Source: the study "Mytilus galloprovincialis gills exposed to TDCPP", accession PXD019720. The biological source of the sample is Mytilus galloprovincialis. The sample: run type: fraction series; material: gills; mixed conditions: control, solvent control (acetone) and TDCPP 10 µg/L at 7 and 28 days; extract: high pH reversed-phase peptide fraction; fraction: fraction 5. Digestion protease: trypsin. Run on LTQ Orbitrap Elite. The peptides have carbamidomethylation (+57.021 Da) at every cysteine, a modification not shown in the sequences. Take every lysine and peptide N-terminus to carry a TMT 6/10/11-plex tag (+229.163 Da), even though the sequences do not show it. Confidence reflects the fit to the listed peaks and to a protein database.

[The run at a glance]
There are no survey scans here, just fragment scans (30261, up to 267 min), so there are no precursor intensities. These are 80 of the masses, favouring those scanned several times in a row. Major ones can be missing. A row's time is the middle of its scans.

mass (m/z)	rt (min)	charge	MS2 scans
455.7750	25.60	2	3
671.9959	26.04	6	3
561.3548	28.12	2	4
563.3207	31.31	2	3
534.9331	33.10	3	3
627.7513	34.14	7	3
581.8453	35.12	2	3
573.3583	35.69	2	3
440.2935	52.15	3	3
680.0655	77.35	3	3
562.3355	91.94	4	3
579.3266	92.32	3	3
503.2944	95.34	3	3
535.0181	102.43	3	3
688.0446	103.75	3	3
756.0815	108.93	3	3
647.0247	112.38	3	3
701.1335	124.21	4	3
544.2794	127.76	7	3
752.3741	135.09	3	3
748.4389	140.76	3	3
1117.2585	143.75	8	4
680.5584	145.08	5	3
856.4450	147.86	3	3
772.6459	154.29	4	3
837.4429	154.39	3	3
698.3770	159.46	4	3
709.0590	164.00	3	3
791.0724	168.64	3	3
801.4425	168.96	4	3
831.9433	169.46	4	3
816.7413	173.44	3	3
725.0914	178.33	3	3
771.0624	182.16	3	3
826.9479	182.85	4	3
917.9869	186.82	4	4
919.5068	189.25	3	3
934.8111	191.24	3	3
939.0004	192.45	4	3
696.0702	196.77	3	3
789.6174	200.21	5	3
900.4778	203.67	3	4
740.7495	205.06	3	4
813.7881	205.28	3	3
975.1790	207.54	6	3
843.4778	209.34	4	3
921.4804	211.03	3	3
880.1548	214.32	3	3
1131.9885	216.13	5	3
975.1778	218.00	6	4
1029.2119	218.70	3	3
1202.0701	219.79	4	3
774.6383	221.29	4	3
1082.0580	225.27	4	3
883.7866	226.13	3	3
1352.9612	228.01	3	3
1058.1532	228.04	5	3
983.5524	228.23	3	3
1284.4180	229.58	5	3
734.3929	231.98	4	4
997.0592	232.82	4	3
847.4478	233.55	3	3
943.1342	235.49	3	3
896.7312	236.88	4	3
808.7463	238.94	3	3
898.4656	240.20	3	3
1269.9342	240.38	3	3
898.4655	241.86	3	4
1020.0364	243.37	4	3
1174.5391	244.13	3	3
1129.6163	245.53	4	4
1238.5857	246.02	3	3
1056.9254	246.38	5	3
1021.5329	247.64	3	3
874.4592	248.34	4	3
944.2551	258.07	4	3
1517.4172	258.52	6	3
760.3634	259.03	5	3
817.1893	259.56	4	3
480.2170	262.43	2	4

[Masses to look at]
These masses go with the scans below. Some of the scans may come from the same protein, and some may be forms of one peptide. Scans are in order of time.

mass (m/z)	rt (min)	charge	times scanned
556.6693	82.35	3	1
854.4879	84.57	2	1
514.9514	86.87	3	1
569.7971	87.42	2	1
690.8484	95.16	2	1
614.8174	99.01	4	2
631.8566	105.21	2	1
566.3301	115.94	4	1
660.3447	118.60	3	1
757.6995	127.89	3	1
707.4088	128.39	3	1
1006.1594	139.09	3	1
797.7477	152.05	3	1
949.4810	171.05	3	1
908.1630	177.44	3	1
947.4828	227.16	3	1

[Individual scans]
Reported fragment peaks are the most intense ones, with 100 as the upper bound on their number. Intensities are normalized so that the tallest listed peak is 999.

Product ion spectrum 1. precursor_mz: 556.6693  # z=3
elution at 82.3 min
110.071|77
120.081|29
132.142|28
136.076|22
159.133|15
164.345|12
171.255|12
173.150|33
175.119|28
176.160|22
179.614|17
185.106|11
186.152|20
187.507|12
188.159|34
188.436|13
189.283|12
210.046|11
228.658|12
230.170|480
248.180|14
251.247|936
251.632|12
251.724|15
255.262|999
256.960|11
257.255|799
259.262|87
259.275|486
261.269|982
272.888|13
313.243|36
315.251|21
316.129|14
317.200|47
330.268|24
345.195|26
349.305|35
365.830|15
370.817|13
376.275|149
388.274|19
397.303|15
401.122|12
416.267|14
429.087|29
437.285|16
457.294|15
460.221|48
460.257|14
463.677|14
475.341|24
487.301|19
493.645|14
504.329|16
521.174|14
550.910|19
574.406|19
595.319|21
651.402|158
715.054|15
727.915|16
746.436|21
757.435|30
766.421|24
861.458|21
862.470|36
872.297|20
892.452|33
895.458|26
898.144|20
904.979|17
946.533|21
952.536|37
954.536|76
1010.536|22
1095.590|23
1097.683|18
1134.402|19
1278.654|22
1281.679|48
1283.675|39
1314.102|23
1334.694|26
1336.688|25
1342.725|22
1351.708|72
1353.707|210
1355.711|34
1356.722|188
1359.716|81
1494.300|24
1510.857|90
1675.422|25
Call: SVKEDFQK, probability 90%
From: Uncharacterized protein (MGAL_10B065112, A0A8B6FZZ5)
Assigned peaks: 120.081 = imm F, 230.170 = intact tag, 317.200 = b1, 376.275 = y1, 388.274 = a2, 416.267 = b2, 487.301 = y2-NH3, 504.329 = y2, 651.402 = y3, 766.421 = y4, 895.458 = y5

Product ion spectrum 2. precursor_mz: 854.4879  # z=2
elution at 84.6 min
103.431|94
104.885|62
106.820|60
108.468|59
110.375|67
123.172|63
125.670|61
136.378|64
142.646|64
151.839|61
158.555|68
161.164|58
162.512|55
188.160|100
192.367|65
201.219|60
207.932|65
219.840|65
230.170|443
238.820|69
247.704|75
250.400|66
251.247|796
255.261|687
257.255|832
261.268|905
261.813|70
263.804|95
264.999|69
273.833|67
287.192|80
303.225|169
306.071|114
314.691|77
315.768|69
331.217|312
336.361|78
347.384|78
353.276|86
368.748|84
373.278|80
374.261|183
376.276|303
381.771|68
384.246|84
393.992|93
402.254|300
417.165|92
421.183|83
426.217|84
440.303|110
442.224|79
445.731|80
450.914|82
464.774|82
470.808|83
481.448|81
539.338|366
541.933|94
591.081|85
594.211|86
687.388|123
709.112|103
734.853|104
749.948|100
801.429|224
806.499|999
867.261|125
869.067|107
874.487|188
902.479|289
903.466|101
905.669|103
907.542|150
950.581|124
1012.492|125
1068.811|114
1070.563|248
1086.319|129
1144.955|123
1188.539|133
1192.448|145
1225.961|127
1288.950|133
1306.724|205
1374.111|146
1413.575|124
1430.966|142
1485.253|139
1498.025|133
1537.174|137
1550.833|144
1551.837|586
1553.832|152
Call: TAPTSNTPAVYK, probability 99%
From: Heparan sulfate proteoglycan 2 (Perlecan) (MGAL_10B082162, A0A8B6H9R0)
Assigned peaks: 230.170 = intact tag, 303.225 = a1, 331.217 = b1, 374.261 = a2, 376.276 = y1, 384.246 = b2-H2O, 402.254 = b2, 539.338 = y2, 687.388 = b5, 801.429 = b6, 806.499 = y5, 874.487 = a7, 902.479 = b7, 907.542 = y6, 1070.563 = b9, 1306.724 = y10

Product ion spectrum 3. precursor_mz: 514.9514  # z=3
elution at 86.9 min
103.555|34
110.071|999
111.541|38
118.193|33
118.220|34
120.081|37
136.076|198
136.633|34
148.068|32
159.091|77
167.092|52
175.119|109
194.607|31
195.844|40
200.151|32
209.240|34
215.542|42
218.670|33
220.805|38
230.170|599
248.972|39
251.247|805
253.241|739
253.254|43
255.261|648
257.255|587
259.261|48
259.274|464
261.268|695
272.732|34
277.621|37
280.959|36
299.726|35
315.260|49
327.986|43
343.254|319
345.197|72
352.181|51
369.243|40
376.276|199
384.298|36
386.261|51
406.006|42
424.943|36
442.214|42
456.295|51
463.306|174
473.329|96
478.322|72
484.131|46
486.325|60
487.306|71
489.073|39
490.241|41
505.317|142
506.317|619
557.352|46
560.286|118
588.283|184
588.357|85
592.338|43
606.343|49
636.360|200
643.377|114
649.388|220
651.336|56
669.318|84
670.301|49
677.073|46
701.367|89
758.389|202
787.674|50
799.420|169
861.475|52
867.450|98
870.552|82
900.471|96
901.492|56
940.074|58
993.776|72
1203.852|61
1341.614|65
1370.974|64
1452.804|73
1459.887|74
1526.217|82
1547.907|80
Call: IYHTYMEK, probability 99%
From: DUF4200 domain-containing protein (MGAL_10B065704, A0A8B6HP77)
Assigned peaks: 110.071 = imm H, 136.076 = imm Y, 230.170 = intact tag, 315.260 = a1, 343.254 = b1, 376.276 = y1, 478.322 = a2, 487.306 = y2-H2O, 505.317 = y2, 506.317 = b2, 636.360 = y3, 643.377 = b3, 799.420 = y4, 900.471 = y5
Likely co-fragmented peptide: DNELGHWSK [z=3] - 463.306 = y2, 588.283 = b3, 649.388 = y3, 701.367 = b4, 758.389 = b5

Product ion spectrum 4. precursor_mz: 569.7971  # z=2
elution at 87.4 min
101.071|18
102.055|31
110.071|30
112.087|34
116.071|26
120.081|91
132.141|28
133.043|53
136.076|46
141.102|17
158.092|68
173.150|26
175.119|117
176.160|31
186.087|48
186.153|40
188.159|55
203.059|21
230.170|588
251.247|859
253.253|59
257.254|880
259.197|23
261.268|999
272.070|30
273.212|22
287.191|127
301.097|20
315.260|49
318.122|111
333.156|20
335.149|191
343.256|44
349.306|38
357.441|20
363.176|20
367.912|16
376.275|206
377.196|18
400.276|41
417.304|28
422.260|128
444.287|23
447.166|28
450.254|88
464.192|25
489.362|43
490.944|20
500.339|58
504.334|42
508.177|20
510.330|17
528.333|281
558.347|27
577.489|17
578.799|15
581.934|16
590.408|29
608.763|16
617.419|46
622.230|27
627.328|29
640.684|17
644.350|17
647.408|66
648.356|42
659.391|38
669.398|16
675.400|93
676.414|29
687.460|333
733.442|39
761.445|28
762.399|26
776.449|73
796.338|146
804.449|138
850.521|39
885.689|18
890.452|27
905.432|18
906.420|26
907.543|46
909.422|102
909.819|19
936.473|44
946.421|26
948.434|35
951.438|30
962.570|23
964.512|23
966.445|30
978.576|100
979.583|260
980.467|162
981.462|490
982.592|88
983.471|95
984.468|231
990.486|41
Call: LGQFECR, probability 98%
From: Heparan sulfate proteoglycan 2 (Perlecan) (MGAL_10B082162, A0A8B6H9R0)
Assigned peaks: 101.071 = imm Q, 102.055 = imm E, 112.087 = imm R-NH3, 120.081 = imm F, 133.043 = imm C(cam), 158.092 = y1-NH3, 175.119 = y1, 230.170 = intact tag, 315.260 = a1, 318.122 = y2-NH3, 335.149 = y2, 343.256 = b1, 400.276 = b2, 447.166 = y3-NH3, 464.192 = y3, 500.339 = a3, 528.333 = b3, 647.408 = a4, 675.400 = b4, 776.449 = a5, 796.338 = y6, 804.449 = b5

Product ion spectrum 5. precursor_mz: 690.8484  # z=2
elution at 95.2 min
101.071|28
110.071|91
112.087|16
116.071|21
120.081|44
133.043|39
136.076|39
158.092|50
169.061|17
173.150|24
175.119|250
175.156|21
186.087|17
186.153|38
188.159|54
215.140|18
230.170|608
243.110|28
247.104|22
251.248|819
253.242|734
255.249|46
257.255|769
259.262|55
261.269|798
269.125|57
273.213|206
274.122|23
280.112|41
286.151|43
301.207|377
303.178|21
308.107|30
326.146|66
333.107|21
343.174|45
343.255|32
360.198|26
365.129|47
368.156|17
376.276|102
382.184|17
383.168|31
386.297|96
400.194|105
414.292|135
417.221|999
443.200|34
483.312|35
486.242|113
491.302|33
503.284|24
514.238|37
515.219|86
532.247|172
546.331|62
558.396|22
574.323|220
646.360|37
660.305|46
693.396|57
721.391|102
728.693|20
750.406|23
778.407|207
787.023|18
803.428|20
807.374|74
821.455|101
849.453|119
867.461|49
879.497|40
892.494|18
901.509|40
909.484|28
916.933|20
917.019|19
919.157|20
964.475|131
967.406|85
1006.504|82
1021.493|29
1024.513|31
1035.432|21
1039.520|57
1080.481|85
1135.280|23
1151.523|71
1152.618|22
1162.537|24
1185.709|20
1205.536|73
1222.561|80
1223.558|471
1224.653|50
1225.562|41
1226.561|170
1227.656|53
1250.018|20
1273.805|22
Call: AICFGAN[Deamidated]GGQR, probability 99%
From: Receptor-interacting serine/threonine-protein kinase 5 (MGAL_10B022199, A0A8B6D3Z5)
Assigned peaks: 101.071 = imm Q, 112.087 = imm R-NH3, 120.081 = imm F, 133.043 = imm C(cam), 158.092 = y1-NH3, 175.119 = y1, 230.170 = intact tag, 243.110 = int GGQ, 273.213 = a1, 286.151 = y2-NH3, 301.207 = b1, 303.178 = y2, 343.174 = y3-NH3, 360.198 = y3, 365.129 = int CFG, 386.297 = a2, 400.194 = y4-NH3, 414.292 = b2, 417.221 = y4, 515.219 = y5-NH3, 532.247 = y5, 546.331 = a3, 574.323 = b3, 660.305 = y7, 693.396 = a4, 721.391 = b4, 778.407 = b5, 807.374 = y8, 821.455 = a6, 849.453 = b6, 964.475 = b7, 967.406 = y9, 1021.493 = b8, 1080.481 = y10

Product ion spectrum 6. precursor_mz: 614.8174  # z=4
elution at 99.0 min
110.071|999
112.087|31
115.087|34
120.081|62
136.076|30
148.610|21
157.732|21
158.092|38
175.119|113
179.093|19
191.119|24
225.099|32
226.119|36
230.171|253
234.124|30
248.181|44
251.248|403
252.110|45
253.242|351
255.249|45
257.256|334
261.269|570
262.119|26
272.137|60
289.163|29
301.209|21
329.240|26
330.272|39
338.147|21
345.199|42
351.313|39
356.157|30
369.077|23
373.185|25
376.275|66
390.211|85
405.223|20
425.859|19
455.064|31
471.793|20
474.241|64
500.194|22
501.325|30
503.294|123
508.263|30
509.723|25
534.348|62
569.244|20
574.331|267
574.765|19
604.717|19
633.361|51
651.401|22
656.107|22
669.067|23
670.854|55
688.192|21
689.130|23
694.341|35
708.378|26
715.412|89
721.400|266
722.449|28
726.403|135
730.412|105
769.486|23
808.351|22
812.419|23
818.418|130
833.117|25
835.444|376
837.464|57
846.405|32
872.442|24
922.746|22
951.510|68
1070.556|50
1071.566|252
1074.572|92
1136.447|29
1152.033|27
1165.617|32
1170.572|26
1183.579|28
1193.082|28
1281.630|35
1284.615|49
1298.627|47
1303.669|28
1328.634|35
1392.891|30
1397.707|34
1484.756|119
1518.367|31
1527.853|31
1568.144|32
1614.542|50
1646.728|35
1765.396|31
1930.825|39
Call: DELRPQLGSDGSHNFALTNR, probability 99%
From: Heparan sulfate proteoglycan 2 (Perlecan) (MGAL_10B082162, A0A8B6H9R0)
Assigned peaks: 110.071 = imm H, 112.087 = imm R-NH3, 120.081 = imm F, 158.092 = y1-NH3, 175.119 = y1, 230.171 = intact tag, 272.137 = y2-NH3, 289.163 = y2, 345.199 = b1, 373.185 = y3-NH3, 390.211 = y3, 474.241 = b2, 503.294 = y4, 574.331 = y5, 670.854 = b10^2, 721.400 = y6, 726.403 = b4-NH3, 818.418 = y7-NH3, 835.444 = y7, 951.510 = b6-NH3, 1484.756 = b12

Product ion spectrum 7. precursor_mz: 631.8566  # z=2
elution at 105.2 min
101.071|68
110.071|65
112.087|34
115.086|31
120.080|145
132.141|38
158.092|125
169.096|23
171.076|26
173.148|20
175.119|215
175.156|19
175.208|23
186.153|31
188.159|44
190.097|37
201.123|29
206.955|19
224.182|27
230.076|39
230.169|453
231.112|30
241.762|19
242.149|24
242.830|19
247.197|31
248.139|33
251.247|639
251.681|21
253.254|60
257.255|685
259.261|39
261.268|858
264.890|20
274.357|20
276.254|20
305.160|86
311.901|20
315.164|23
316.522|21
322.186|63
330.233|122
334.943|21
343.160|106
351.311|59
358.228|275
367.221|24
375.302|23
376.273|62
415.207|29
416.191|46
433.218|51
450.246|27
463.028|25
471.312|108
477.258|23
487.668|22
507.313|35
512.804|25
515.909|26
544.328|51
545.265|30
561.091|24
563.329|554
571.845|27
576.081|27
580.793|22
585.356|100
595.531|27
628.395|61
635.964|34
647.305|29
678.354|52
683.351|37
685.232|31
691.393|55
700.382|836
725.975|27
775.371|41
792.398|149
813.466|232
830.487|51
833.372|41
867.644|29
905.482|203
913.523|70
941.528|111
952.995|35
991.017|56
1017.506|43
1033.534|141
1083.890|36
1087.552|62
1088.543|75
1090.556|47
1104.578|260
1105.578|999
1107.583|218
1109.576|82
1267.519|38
Call: QINDLQFR, probability 99%
From: Heparan sulfate proteoglycan 2 (Perlecan) (MGAL_10B082162, A0A8B6H9R0)
Assigned peaks: 101.071 = imm Q, 112.087 = imm R-NH3, 120.080 = imm F, 158.092 = y1-NH3, 175.119 = y1, 230.169 = intact tag, 305.160 = y2-NH3, 322.186 = y2, 330.233 = a1, 343.160 = int IND, 358.228 = b1, 433.218 = y3-NH3, 450.246 = y3, 471.312 = b2, 563.329 = y4, 585.356 = b3, 678.354 = y5, 683.351 = b4-NH3, 700.382 = b4, 775.371 = y6-NH3, 792.398 = y6, 813.466 = b5, 905.482 = y7, 913.523 = a6, 941.528 = b6

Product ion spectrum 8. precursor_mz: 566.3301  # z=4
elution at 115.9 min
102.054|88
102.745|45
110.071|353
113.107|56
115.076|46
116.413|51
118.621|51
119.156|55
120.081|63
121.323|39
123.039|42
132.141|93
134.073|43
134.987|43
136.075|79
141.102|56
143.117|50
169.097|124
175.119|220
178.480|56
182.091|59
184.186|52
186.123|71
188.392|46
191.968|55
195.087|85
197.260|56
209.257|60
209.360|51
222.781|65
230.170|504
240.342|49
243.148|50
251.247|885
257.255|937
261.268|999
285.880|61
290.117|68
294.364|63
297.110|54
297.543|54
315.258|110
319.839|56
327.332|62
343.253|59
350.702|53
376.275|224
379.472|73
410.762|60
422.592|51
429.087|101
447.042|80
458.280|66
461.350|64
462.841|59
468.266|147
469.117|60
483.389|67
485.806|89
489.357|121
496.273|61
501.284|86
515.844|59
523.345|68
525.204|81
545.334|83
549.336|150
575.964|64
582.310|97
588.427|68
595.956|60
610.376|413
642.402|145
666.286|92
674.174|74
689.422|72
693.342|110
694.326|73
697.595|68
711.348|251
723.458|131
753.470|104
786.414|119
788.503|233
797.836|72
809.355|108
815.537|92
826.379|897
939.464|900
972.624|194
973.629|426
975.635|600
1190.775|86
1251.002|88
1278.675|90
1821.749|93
Call: DLKPANILLDENGHVR, probability 99%
From: G protein-coupled receptor kinase (MGAL_10B032555, A0A8B6DV23)
Assigned peaks: 102.054 = imm E, 110.071 = imm H, 175.119 = y1, 230.170 = intact tag, 458.280 = b2, 468.266 = y4, 549.336 = b6^2, 582.310 = y5, 693.342 = y6-H2O, 694.326 = y6-NH3, 711.348 = y6, 809.355 = y7-NH3, 815.537 = b3, 826.379 = y7, 939.464 = y8

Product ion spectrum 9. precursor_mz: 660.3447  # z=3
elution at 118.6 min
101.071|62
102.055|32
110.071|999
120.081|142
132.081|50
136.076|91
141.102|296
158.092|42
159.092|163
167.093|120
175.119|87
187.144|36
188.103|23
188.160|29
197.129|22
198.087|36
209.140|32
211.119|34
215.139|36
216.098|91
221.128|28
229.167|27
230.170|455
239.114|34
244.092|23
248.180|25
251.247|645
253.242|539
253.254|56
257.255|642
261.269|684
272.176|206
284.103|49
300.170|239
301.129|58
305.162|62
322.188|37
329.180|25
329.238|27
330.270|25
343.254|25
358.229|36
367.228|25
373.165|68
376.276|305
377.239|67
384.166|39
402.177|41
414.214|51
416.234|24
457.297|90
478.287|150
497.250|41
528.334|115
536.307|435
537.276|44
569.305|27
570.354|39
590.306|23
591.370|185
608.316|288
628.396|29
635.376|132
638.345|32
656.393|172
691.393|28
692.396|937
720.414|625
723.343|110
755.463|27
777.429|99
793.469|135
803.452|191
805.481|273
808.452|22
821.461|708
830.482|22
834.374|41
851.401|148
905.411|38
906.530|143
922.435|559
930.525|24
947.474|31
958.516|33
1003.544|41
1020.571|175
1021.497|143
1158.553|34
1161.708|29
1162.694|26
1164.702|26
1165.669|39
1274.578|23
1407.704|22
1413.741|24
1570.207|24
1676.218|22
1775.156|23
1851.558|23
Call: FTLETHVAQDAGGTFR, probability 99%
From: Heparan sulfate proteoglycan 2 (Perlecan) (MGAL_10B082162, A0A8B6H9R0)
Assigned peaks: 101.071 = imm Q, 102.055 = imm E, 110.071 = imm H, 120.081 = imm F, 158.092 = y1-NH3, 175.119 = y1, 198.087 = int GGT-H2O, 216.098 = int GGT, 230.170 = intact tag, 244.092 = int DAG, 305.162 = y2-NH3, 322.188 = y2, 377.239 = b1, 478.287 = b2, 537.276 = y5, 590.306 = y6-H2O, 591.370 = b3, 608.316 = y6, 720.414 = b4, 723.343 = y7, 793.469 = a5, 803.452 = b5-H2O, 821.461 = b5, 834.374 = y8-NH3, 851.401 = y8, 905.411 = y9-NH3, 922.435 = y9, 930.525 = a6, 958.516 = b6, 1021.497 = y10

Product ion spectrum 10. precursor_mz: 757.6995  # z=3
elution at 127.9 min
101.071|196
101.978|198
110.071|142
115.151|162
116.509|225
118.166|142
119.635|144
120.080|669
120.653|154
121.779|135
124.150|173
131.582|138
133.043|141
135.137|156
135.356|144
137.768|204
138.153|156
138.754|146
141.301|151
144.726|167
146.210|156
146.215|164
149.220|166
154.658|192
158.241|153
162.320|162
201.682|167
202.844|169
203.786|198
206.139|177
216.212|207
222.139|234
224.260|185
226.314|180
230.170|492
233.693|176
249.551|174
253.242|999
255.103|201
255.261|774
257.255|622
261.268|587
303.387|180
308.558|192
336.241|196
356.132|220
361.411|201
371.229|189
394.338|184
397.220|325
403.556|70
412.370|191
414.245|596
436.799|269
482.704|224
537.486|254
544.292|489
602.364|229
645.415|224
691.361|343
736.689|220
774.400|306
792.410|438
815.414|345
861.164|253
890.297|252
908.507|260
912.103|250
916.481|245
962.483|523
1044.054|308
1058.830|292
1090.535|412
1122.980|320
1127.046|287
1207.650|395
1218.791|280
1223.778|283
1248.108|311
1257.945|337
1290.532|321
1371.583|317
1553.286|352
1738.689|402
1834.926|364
Call: ADQFTCTQQFQCIPAAR, probability 90%
From: Heparan sulfate proteoglycan 2 (Perlecan) (MGAL_10B082162, A0A8B6H9R0)
Assigned peaks: 101.071 = imm Q, 120.080 = imm F, 133.043 = imm C(cam), 230.170 = intact tag, 397.220 = y4-NH3, 414.245 = y4, 544.292 = b3, 691.361 = b4, 774.400 = b5-H2O, 792.410 = b5, 815.414 = y7, 962.483 = y8, 1090.535 = y9

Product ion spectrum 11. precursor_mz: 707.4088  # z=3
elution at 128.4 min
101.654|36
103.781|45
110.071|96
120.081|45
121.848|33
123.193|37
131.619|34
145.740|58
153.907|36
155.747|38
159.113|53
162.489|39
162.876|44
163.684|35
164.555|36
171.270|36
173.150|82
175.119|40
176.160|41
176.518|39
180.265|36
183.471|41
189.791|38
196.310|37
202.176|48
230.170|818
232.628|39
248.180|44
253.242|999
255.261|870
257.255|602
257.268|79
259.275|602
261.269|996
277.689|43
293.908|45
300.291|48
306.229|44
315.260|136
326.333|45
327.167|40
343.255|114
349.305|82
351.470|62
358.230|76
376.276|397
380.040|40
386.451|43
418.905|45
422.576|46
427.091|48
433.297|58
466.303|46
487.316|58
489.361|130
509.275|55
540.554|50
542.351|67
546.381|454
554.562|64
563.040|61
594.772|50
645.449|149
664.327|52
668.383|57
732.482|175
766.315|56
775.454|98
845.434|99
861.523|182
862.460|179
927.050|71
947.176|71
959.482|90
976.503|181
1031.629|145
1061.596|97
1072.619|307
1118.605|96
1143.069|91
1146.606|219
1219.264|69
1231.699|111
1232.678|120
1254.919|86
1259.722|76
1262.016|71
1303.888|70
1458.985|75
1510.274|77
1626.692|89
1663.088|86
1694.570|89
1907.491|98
Call: RPYTN[Deamidated]NIGLESVGLK, probability 95%
From: Dihydrolipoyl dehydrogenase (MGAL_10B044191, A0A8B6DQH5)
Assigned peaks: 230.170 = intact tag, 358.230 = y5-NH3^2, 376.276 = y1, 489.361 = y2, 546.381 = y3, 645.449 = y4, 732.482 = y5, 845.434 = b5-NH3, 861.523 = y6, 862.460 = b5, 959.482 = b6-NH3, 976.503 = b6, 1031.629 = y8, 1146.606 = b8

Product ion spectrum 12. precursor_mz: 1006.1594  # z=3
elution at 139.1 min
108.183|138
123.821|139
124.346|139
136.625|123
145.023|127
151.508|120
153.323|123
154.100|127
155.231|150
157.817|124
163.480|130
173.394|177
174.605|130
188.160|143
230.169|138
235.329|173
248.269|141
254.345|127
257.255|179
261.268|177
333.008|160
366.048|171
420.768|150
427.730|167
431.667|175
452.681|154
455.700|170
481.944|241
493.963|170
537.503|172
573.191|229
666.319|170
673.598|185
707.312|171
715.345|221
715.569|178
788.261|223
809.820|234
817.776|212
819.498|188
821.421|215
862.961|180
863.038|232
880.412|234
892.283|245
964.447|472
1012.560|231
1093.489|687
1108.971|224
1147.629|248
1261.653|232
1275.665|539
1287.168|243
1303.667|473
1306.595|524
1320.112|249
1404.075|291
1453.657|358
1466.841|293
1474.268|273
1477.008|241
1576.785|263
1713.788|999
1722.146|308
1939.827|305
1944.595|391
Call: RYPAGLCQQPYFNVEASVTGDCVR, probability 90%
From: Heparan sulfate proteoglycan 2 (Perlecan) (MGAL_10B082162, A0A8B6H9R0)
Assigned peaks: 230.169 = intact tag, 707.312 = y6, 964.447 = y9, 1093.489 = y10, 1303.667 = b9, 1306.595 = y12, 1453.657 = y13, 1713.788 = y15

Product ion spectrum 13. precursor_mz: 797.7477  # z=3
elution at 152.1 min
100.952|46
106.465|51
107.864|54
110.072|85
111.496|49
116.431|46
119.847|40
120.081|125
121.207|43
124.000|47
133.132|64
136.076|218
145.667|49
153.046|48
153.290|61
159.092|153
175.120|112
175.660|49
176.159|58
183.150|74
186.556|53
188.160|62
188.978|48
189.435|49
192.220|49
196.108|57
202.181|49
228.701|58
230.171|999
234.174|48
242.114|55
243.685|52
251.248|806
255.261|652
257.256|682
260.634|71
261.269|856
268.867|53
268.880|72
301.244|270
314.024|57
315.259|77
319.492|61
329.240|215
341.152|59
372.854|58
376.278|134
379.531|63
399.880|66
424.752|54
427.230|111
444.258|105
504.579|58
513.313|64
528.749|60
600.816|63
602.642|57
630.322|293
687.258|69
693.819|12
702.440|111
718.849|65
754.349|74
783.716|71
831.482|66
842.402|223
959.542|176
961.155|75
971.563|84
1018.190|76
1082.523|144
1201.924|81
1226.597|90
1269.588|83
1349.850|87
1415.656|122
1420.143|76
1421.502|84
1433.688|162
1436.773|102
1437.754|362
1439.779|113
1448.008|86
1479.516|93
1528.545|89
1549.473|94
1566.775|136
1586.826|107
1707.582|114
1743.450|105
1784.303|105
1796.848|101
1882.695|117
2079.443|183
Call: VPLYEQFWTRPDGEPATR, probability 90%
From: Heparan sulfate proteoglycan 2 (Perlecan) (MGAL_10B082162, A0A8B6H9R0)
Assigned peaks: 120.081 = imm F, 136.076 = imm Y, 159.092 = imm W, 175.120 = y1, 230.171 = intact tag, 301.244 = a1, 329.240 = b1, 427.230 = y4-NH3, 444.258 = y4, 630.322 = y6, 702.440 = b4, 831.482 = b5, 842.402 = y8, 959.542 = b6, 1082.523 = y10-NH3

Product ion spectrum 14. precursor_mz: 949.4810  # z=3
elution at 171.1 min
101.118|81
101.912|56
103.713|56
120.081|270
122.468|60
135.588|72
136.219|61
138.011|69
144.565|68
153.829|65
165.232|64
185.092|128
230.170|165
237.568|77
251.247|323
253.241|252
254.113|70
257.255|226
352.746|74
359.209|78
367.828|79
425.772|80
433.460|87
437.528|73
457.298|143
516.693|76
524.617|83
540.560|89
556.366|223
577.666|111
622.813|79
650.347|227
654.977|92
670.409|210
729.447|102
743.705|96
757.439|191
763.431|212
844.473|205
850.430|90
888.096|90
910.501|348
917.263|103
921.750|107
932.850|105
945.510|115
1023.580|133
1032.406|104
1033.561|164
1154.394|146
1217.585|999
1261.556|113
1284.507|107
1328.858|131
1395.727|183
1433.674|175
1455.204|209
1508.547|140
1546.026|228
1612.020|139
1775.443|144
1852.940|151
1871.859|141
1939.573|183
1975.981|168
Call: NIVNSSEEDFSPSSTLFICNK, probability 99%
From: Receptor-interacting serine/threonine-protein kinase 5 (MGAL_10B022199, A0A8B6D3Z5)
Assigned peaks: 120.081 = imm F, 230.170 = intact tag, 457.298 = b2, 556.366 = b3, 650.347 = y3, 670.409 = b4, 729.447 = a5, 757.439 = b5, 763.431 = y4, 844.473 = b6, 910.501 = y5, 1023.580 = y6, 1217.585 = b9, 1433.674 = b11-H2O

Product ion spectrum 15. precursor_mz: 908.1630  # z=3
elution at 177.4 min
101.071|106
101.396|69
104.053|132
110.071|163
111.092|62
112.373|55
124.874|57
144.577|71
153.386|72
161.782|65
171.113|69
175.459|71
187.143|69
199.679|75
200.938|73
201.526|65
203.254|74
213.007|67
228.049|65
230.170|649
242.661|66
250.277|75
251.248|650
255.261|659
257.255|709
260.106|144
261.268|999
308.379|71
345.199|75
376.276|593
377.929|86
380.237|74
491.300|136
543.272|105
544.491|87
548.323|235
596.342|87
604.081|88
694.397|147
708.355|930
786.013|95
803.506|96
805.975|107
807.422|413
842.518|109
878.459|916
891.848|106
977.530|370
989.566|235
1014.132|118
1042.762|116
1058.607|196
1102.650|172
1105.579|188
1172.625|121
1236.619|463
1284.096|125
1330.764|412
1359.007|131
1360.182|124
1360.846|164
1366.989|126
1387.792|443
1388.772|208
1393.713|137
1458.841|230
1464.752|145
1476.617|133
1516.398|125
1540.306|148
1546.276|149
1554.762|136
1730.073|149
Call: DKTEGLLDGVMQVAVCGDK, probability 99%
From: Integrin beta (MGAL_10B063818, A0A8B6D8N2)
Assigned peaks: 101.071 = imm Q, 104.053 = imm M, 230.170 = intact tag, 345.199 = b1, 376.276 = y1, 491.300 = y2, 548.323 = y3, 694.397 = b9^2, 708.355 = y4, 803.506 = b3, 807.422 = y5, 878.459 = y6, 977.530 = y7, 989.566 = b5, 1102.650 = b6, 1105.579 = y8, 1236.619 = y9, 1330.764 = b8, 1387.792 = b9

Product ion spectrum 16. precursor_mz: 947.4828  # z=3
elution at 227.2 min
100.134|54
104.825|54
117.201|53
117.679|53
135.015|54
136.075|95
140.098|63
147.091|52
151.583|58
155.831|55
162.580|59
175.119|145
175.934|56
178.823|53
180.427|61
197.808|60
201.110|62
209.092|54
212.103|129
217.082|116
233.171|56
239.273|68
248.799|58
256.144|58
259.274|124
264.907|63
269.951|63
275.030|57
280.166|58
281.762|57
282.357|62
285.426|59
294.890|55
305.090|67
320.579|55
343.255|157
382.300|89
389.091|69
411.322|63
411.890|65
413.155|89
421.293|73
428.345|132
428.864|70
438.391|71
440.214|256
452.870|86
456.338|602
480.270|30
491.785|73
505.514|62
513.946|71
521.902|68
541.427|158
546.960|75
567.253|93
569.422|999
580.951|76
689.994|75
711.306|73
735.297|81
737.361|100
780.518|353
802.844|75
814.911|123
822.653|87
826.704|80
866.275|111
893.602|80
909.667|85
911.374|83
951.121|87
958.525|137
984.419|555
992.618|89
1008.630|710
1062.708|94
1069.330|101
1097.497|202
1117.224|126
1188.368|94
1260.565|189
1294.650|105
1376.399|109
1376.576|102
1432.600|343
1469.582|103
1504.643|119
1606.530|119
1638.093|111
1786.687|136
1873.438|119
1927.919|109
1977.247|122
Call: LIIPNLDITDAGDYICSGIYNDR, probability 99%
From: Heparan sulfate proteoglycan 2 (Perlecan) (MGAL_10B082162, A0A8B6H9R0)
Assigned peaks: 136.075 = imm Y, 175.119 = y1, 212.103 = int PN, 217.082 = int TD, 305.090 = int CSG, 343.255 = b1, 428.345 = a2, 440.214 = int PNLD, 456.338 = b2, 541.427 = a3, 567.253 = y4, 569.422 = b3, 737.361 = y6, 780.518 = b5, 893.602 = b6, 984.419 = y8, 1008.630 = b7, 1097.497 = y9, 1260.565 = y10

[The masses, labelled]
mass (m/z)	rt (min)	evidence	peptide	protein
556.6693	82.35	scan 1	SVKEDFQK	Uncharacterized protein (A0A8B6FZZ5)
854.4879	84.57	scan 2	TAPTSNTPAVYK	Heparan sulfate proteoglycan 2 (Perlecan) (A0A8B6H9R0)
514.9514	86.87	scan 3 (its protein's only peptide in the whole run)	IYHTYMEK	DUF4200 domain-containing protein (A0A8B6HP77) (rests on one peptide)
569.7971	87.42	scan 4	LGQFECR	Heparan sulfate proteoglycan 2 (Perlecan) (A0A8B6H9R0)
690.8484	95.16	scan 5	AICFGAN[Deamidated]GGQR	Receptor-interacting serine/threonine-protein kinase 5 (A0A8B6D3Z5)
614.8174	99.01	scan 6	DELRPQLGSDGSHNFALTNR	Heparan sulfate proteoglycan 2 (Perlecan) (A0A8B6H9R0)
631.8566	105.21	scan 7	QINDLQFR	Heparan sulfate proteoglycan 2 (Perlecan) (A0A8B6H9R0)
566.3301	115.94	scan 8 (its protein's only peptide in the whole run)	DLKPANILLDENGHVR	G protein-coupled receptor kinase (A0A8B6DV23) (rests on one peptide)
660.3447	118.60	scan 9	FTLETHVAQDAGGTFR	Heparan sulfate proteoglycan 2 (Perlecan) (A0A8B6H9R0)
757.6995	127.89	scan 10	ADQFTCTQQFQCIPAAR	Heparan sulfate proteoglycan 2 (Perlecan) (A0A8B6H9R0)
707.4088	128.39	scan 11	RPYTN[Deamidated]NIGLESVGLK	Dihydrolipoyl dehydrogenase (A0A8B6DQH5)
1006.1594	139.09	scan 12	RYPAGLCQQPYFNVEASVTGDCVR	Heparan sulfate proteoglycan 2 (Perlecan) (A0A8B6H9R0)
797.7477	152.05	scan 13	VPLYEQFWTRPDGEPATR	Heparan sulfate proteoglycan 2 (Perlecan) (A0A8B6H9R0)
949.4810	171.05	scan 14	NIVNSSEEDFSPSSTLFICNK	Receptor-interacting serine/threonine-protein kinase 5 (A0A8B6D3Z5)
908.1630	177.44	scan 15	DKTEGLLDGVMQVAVCGDK	Integrin beta (A0A8B6D8N2)
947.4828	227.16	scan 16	LIIPNLDITDAGDYICSGIYNDR	Heparan sulfate proteoglycan 2 (Perlecan) (A0A8B6H9R0)

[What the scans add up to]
- Scans 2, 4, 6, 7, 9, 10, 12, 13 and 16: 9 peptides of Heparan sulfate proteoglycan 2 (Perlecan) (MGAL_10B082162, A0A8B6H9R0). These scans cover residues 249-256, 448-454, 730-746, 891-913, 1153-1176, 1707-1736, 2004-2023 and 2079-2094 of its 2284 residues.
- Scans 5 and 14: 2 peptides of Receptor-interacting serine/threonine-protein kinase 5 (MGAL_10B022199, A0A8B6D3Z5). These scans cover residues 175-185 and 280-300 of its 965 residues.